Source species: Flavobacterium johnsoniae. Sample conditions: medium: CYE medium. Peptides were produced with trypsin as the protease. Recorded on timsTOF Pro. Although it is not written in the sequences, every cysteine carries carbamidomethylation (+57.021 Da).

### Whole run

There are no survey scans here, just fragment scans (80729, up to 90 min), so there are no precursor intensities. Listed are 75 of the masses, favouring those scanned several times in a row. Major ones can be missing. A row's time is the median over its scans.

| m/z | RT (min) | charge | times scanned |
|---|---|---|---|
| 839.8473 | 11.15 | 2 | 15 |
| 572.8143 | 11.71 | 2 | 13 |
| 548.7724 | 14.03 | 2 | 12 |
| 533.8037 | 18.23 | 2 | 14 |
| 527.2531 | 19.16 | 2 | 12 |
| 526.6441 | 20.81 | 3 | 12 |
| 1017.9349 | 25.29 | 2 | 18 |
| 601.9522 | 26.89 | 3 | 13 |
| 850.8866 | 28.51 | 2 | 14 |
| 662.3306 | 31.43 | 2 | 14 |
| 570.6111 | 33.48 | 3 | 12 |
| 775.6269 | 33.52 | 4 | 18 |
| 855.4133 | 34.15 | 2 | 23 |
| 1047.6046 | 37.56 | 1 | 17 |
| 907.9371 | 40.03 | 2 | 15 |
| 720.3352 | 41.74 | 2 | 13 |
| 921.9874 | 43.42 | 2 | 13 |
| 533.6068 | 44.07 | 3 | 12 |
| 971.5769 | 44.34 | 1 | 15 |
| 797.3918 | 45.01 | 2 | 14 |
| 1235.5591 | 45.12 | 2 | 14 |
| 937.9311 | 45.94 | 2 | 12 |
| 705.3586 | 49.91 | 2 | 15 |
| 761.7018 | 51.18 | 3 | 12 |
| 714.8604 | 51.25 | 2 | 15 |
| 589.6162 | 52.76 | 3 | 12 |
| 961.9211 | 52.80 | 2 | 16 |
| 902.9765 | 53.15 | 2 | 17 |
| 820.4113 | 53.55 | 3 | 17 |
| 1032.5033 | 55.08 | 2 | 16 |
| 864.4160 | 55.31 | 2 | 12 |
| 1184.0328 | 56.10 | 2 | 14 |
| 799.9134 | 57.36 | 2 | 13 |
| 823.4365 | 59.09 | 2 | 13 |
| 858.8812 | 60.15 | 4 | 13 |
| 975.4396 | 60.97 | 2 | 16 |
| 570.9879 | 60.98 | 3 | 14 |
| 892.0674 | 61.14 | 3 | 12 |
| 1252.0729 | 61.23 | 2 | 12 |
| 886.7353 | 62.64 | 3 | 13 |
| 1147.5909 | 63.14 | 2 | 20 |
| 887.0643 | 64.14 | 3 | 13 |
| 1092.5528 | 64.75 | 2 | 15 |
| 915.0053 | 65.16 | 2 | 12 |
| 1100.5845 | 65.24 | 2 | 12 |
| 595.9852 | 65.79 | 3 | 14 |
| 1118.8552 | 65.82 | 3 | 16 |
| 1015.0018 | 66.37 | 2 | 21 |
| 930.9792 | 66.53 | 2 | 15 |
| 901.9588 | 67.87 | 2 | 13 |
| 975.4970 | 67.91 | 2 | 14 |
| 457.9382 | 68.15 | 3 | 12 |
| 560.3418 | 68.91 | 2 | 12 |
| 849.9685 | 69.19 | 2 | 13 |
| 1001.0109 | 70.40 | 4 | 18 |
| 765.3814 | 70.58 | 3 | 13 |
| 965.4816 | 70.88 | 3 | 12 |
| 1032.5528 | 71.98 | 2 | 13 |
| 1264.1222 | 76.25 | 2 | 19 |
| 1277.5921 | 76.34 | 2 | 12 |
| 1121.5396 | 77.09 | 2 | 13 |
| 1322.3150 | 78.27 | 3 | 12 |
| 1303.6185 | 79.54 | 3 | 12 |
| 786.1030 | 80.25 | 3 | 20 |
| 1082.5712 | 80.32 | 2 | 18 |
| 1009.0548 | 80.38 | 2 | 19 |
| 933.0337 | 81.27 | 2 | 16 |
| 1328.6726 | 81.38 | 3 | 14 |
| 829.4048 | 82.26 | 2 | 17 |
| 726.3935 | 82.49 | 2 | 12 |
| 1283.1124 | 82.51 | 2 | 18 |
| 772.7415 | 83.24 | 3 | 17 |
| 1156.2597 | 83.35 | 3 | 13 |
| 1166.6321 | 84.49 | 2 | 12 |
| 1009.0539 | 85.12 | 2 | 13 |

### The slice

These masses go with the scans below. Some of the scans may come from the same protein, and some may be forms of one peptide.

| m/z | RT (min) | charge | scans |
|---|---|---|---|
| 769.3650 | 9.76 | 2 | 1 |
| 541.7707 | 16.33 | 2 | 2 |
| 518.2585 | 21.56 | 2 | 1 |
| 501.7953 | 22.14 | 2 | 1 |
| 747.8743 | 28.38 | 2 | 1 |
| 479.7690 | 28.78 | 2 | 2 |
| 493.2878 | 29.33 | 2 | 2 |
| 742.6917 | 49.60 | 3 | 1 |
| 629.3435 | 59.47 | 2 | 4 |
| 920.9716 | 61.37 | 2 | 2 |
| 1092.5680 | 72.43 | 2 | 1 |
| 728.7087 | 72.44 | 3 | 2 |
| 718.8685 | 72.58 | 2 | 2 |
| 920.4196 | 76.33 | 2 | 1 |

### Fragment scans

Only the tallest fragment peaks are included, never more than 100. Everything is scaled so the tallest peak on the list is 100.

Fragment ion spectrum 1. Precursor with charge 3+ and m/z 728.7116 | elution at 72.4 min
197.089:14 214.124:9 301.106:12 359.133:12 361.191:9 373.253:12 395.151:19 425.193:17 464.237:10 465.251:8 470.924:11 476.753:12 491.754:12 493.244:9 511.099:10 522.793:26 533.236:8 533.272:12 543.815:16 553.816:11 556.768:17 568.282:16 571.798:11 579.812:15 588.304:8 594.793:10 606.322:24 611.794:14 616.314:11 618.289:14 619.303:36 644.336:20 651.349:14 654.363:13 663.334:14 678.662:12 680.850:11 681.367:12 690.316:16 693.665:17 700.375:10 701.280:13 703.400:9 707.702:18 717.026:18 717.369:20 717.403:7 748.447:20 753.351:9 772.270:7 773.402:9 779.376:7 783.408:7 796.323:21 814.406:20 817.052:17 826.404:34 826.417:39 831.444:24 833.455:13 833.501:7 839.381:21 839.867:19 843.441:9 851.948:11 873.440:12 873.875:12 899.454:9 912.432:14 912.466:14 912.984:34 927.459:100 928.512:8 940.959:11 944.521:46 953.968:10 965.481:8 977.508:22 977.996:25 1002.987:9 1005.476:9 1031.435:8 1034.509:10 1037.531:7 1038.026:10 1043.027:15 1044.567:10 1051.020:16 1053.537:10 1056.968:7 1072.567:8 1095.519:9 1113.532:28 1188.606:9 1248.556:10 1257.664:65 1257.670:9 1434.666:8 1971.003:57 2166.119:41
Best hit: VNFDKLNLQNATGYLTMNK [secure]
Peak annotations: {"197.089": "b2-NH3", "361.191": "b3", "464.237": "y8(2+)", "493.244": "y4", "556.768": "y10(2+)", "606.322": "y5", "611.794": "y11-H2O(2+)", "700.375": "b6-NH3", "717.403": "b6", "814.406": "b7-NH3", "826.417": "y7", "831.444": "b7", "912.466": "y16(2+)", "927.459": "y8", "944.521": "b8", "953.968": "b17-NH3(2+)", "977.508": "y17-NH3(2+)", "1034.509": "y18-NH3(2+)", "1043.027": "y18(2+)", "1072.567": "b9", "1095.519": "y10-NH3", "1257.664": "b11", "1971.003": "y17"}

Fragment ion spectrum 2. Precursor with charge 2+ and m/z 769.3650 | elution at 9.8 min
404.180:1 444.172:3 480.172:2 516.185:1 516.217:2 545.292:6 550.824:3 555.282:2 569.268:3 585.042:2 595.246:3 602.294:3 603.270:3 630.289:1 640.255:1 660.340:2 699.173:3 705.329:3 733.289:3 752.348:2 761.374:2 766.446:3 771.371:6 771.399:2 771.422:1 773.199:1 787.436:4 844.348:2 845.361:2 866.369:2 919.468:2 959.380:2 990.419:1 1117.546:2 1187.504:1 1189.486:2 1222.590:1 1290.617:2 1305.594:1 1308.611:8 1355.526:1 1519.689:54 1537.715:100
Best hit: QTSSESMKNPDVSK [probable]
Peak annotations: {"404.180": "b4", "516.185": "b5-NH3", "545.292": "y5", "602.294": "y11-H2O(2+)", "603.270": "b11(2+)", "705.329": "y13(2+)", "733.289": "b7-H2O", "787.436": "y7", "1187.504": "b11-H2O", "1290.617": "y12-H2O", "1308.611": "y12", "1537.715": "p"}

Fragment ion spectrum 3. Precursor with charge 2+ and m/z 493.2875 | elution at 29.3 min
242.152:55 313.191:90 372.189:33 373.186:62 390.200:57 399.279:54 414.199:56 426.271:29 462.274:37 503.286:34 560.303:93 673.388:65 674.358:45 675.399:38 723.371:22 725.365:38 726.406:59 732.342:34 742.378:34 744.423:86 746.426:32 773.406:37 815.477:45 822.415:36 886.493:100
Best hit: VAAAIGLENK [secure]
Peak annotations: {"242.152": "b3", "313.191": "b4", "372.189": "y3-H2O", "390.200": "y3", "414.199": "internal-GLEN", "426.271": "b5", "503.286": "y4", "560.303": "y5", "673.388": "y6", "726.406": "y7-H2O", "744.423": "y7", "815.477": "y8", "886.493": "y9"}

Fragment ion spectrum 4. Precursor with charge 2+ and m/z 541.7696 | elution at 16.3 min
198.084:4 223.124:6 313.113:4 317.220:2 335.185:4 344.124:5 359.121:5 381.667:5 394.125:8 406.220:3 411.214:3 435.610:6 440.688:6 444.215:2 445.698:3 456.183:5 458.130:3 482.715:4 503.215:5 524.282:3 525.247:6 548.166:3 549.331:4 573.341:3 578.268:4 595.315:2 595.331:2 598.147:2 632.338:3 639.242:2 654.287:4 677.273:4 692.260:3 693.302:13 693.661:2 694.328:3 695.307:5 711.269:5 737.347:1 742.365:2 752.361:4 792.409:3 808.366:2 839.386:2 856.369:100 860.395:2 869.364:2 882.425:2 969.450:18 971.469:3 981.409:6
Best hit: IIYDDQSTK [secure]
Peak annotations: {"223.124": "y4-H2O(2+)", "359.121": "internal-DDQ", "394.125": "internal-YDD", "578.268": "y5", "693.302": "y6", "856.369": "y7", "969.450": "y8"}

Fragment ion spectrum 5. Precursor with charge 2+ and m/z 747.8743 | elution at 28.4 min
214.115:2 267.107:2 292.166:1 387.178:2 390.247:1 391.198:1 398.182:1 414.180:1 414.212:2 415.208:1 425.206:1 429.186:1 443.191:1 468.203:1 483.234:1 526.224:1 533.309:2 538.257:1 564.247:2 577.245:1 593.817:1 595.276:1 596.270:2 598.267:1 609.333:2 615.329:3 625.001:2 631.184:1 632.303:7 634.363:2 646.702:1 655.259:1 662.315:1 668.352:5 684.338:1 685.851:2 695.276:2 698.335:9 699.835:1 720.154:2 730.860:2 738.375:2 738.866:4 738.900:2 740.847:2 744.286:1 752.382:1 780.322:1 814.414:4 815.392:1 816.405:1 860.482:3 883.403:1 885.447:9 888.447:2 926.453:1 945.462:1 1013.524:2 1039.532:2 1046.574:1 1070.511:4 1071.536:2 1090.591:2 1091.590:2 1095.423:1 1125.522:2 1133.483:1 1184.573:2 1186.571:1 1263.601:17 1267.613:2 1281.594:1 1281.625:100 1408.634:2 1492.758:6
Best hit: VNPNGQANYNIYK [secure]
Peak annotations: {"214.115": "b2", "292.166": "y2-H2O", "391.198": "internal-YNI", "425.206": "b4", "698.335": "y12(2+)", "738.866": "p-H2O(2+)", "814.414": "y6", "885.447": "y7", "1013.524": "y8", "1070.511": "y9", "1184.573": "y10", "1281.625": "y11"}

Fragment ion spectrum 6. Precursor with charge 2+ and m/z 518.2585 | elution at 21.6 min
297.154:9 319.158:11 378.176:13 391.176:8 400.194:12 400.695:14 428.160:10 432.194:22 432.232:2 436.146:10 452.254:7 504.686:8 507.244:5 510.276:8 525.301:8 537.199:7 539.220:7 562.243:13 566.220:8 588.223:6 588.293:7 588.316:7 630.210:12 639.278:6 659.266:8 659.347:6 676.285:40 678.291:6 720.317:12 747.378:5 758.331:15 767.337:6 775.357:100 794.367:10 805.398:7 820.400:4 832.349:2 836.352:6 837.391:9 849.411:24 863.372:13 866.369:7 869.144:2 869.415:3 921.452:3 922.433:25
Best hit: LFVNNEDGK [secure]
Peak annotations: {"319.158": "y3", "562.243": "y5", "588.316": "b5", "659.266": "y6-NH3", "676.285": "y6", "758.331": "y7-NH3", "775.357": "y7", "922.433": "y8"}

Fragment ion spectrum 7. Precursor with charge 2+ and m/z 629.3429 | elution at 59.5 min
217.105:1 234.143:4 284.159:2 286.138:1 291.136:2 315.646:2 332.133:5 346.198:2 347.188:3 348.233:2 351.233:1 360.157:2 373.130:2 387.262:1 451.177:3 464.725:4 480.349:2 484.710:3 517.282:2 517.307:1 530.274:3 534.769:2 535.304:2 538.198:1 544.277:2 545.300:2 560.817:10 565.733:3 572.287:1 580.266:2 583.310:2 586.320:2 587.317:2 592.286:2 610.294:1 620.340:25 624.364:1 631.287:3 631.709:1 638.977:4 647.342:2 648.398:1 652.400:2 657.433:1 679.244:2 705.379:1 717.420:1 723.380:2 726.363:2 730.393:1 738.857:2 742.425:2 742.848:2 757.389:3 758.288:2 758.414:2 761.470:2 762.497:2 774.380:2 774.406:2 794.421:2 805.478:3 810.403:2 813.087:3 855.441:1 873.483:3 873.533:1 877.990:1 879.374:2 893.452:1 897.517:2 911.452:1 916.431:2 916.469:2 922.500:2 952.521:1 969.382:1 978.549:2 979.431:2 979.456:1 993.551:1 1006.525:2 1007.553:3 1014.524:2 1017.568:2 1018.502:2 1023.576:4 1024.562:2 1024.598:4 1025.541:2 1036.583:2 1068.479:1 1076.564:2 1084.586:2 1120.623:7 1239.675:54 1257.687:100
Best hit: HPDFILSTLSK [secure]
Peak annotations: {"217.105": "b2-H2O", "234.143": "y2", "332.133": "b3-H2O", "360.157": "internal-PDF", "517.307": "y5-H2O", "535.304": "y5", "560.817": "y10(2+)", "586.320": "internal-PDFIL", "592.286": "b5-H2O", "610.294": "b5", "620.340": "p-H2O(2+)", "648.398": "y6", "705.379": "b6-H2O", "723.380": "b6", "761.470": "y7", "810.403": "b7", "893.452": "b8-H2O", "911.452": "b8", "1006.525": "b9-H2O", "1023.576": "y9", "1024.562": "b9", "1120.623": "y10"}

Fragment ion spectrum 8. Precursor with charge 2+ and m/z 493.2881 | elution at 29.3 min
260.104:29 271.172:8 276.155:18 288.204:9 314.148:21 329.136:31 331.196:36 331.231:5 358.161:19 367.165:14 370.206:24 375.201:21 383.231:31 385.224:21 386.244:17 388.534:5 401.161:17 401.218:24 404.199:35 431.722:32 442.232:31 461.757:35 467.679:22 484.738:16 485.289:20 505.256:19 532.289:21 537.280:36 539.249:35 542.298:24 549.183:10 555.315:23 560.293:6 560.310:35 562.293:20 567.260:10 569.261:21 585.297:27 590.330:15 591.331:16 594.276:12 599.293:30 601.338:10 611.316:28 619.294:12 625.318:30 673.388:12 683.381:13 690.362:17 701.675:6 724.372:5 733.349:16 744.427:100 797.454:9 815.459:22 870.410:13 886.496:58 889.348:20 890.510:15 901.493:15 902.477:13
The same precursor as scan 3 and at about the same time. Recurring here: scan 3's y5, y6, y7, y8 and y9.
Best hit: VAAAIGLENK [secure]
Peak annotations: {"542.298": "y5-H2O", "560.310": "y5", "673.388": "y6", "744.427": "y7", "797.454": "y8-H2O", "815.459": "y8", "886.496": "y9"}

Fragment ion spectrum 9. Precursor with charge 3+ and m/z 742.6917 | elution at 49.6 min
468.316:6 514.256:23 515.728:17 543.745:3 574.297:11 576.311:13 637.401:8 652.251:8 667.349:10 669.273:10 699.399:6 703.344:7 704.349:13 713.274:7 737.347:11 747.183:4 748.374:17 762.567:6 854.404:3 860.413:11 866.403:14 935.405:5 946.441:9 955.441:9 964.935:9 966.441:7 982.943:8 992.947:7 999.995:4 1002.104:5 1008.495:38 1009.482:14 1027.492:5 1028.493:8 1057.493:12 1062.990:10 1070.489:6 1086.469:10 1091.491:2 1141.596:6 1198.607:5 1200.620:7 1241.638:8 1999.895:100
Best hit: ILAEENDKNLGYYENDGLR [probable]
Peak annotations: {"514.256": "b9(2+)", "543.745": "y9(2+)", "574.297": "y5", "703.344": "y6", "866.403": "y7", "964.935": "y16(2+)", "1009.482": "b9-H2O", "1027.492": "b9", "1086.469": "y9", "1999.895": "y17"}

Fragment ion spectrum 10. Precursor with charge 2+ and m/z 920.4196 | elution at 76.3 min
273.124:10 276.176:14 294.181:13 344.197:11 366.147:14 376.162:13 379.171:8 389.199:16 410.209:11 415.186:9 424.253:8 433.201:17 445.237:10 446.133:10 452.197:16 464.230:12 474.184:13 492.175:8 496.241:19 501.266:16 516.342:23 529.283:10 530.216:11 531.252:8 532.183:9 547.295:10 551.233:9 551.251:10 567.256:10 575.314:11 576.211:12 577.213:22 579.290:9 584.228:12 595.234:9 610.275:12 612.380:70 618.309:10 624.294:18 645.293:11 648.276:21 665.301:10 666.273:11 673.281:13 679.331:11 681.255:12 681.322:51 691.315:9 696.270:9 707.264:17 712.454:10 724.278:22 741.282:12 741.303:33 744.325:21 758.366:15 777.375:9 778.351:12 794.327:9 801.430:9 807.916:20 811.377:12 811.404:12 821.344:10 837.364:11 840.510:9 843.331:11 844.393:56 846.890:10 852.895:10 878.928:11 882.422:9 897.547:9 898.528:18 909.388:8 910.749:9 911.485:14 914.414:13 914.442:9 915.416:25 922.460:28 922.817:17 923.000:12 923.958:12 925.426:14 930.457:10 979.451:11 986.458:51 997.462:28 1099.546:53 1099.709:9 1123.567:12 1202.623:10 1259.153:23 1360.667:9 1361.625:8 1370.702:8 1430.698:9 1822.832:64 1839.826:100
Best hit: MSFNNFLAAYGQSDFK [secure]
Peak annotations: {"294.181": "y2", "366.147": "b3", "376.162": "internal-FNN", "496.241": "y4", "577.213": "b5-NH3", "624.294": "y5", "681.322": "y6", "724.278": "b6-NH3", "741.303": "b6", "811.377": "y14(2+)", "837.364": "b7-NH3", "844.393": "y7", "915.416": "y8", "925.426": "b8", "979.451": "b9-NH3", "986.458": "y9", "1099.546": "y10", "1360.667": "y12", "1839.826": "p"}

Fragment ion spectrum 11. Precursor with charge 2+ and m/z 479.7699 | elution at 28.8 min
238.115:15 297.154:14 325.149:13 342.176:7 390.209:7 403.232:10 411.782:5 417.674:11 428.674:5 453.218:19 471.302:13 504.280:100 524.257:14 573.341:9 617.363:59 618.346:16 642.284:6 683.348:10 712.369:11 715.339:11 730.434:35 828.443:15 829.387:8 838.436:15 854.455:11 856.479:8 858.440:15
Best hit: NNIITVER [secure]
Peak annotations: {"325.149": "b3-NH3", "342.176": "b3", "403.232": "y3", "504.280": "y4", "617.363": "y5"}

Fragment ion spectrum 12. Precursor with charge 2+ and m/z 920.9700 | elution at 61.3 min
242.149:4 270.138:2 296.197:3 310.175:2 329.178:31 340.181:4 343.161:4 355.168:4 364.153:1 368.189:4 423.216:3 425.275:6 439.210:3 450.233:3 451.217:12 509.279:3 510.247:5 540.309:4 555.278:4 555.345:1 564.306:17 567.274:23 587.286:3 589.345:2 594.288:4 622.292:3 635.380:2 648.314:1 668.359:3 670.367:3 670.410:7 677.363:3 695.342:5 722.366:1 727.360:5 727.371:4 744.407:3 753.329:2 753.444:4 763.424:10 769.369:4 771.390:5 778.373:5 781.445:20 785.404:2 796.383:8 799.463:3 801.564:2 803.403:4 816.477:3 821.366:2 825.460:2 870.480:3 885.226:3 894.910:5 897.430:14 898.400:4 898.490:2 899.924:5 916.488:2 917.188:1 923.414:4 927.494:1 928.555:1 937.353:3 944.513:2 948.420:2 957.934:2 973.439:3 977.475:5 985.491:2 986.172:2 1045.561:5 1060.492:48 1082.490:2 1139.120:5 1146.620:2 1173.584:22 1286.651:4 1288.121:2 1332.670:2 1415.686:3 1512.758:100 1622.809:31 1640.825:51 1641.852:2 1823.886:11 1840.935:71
Best hit: SIQPELLYTTQGAEYK [secure]
Peak annotations: {"242.149": "internal-IQ", "310.175": "y2", "329.178": "b3", "364.153": "internal-AEY", "510.247": "y4", "555.278": "b5", "567.274": "y5", "587.286": "y10(2+)", "668.359": "b6", "695.342": "y6", "753.444": "a7", "763.424": "b7-H2O", "778.373": "y7-H2O", "781.445": "b7", "796.383": "y7", "897.430": "y8", "927.494": "b8-NH3", "944.513": "b8", "1045.561": "b9", "1060.492": "y9", "1146.620": "b10", "1173.584": "y10", "1286.651": "y11", "1415.686": "y12", "1512.758": "y13", "1622.809": "y14-H2O", "1640.825": "y14", "1840.935": "p"}

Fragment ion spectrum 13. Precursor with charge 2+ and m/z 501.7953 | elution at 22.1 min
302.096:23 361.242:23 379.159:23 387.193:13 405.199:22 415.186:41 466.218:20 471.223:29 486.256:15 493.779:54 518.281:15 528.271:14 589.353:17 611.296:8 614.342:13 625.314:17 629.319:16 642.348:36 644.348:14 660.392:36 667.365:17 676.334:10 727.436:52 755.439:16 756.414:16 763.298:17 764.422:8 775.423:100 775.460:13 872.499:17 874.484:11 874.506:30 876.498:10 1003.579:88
Best hit: KVDADLITK [secure]
Peak annotations: {"302.096": "internal-DAD", "361.242": "y3", "589.353": "y5", "625.314": "b6-NH3", "642.348": "b6", "660.392": "y6", "727.436": "a7", "755.439": "b7", "775.423": "y7", "874.484": "y8"}

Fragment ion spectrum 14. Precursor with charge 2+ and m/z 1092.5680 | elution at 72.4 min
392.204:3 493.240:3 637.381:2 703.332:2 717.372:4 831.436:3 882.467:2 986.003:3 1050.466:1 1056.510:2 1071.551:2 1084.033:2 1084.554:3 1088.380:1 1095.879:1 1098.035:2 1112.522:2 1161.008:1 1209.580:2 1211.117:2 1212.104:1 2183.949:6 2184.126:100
Best hit: VNFDKLNLQNATGYLTMNK [uncertain]
Peak annotations: {"493.240": "y4", "831.436": "b7", "986.003": "y17(2+)", "1084.033": "p-NH3(2+)", "1112.522": "y10"}

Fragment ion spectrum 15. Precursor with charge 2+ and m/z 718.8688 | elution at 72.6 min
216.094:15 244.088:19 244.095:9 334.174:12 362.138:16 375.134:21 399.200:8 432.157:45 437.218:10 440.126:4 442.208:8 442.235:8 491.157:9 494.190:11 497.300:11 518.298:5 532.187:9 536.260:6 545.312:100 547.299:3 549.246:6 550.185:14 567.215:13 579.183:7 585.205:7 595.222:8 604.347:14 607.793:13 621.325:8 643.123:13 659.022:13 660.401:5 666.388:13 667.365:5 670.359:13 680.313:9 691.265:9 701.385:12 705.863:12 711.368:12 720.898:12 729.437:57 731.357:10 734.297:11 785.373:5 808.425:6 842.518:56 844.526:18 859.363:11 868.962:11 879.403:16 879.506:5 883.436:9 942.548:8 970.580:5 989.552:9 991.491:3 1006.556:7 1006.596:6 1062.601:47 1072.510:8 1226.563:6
Best hit: NEMGYIAIPVMAK [secure]
Peak annotations: {"244.095": "b2", "375.134": "b3", "432.157": "b4", "545.312": "y5", "595.222": "b5", "691.265": "b6-NH3", "729.437": "y7", "842.518": "y8", "1062.601": "y10"}

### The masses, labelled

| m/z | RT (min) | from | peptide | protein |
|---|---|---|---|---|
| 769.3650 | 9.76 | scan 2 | QTSSESMKNPDVSK | AsmA family protein (A5FJN3) |
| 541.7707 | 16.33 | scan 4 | IIYDDQSTK | AsmA family protein (A5FJN3) |
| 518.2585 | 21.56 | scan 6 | LFVNNEDGK | Lipoprotein (A0A1M5R7D8) |
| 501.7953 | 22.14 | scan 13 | KVDADLITK | AsmA family protein (A5FJN3) |
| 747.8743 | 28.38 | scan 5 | VNPNGQANYNIYK | AsmA family protein (A5FJN3) |
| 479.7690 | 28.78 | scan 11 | NNIITVER | AsmA family protein (A5FJN3) |
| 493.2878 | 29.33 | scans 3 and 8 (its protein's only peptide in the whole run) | VAAAIGLENK | N-acetylglucosamine 6-phosphate deacetylase (A0A1M5VK02) (rests on one peptide) |
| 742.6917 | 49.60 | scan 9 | ILAEENDKNLGYYENDGLR | Lipoprotein (A0A1M5R7D8) |
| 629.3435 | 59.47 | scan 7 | HPDFILSTLSK | HD domain-containing protein (A0A1M5SPF7) |
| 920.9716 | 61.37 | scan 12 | SIQPELLYTTQGAEYK | Outer membrane protein beta-barrel domain-containing protein (A0A1J7CR09) |
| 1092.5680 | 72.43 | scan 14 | VNFDKLNLQNATGYLTMNK (uncertain) | AsmA family protein (A5FJN3), if the peptide is right |
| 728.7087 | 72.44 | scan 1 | VNFDKLNLQNATGYLTMNK | AsmA family protein (A5FJN3) |
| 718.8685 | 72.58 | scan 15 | NEMGYIAIPVMAK | Outer membrane protein beta-barrel domain-containing protein (A0A1J7CR09) |
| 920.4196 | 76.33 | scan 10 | MSFNNFLAAYGQSDFK | AsmA family protein (A5FJN3) |

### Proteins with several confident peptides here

- Scans 1, 2, 4, 5, 10, 11 and 13: 7 peptides of AsmA family protein (Fjoh_1548, A5FJN3). These scans cover residues 128-140, 168-176, 222-230, 593-608, 690-708, 822-835 and 844-851 of its 919 residues. Scan 14 may belong here too.
- Scans 6 and 9: 2 peptides of Lipoprotein (SAMN05444388_10841, A0A1M5R7D8). These scans cover residues 124-151 of its 298 residues.
- Scans 12 and 15: 2 peptides of Outer membrane protein beta-barrel domain-containing protein (BKM63_02010, A0A1J7CR09). These scans cover residues 70-85 and 93-105 of its 186 residues.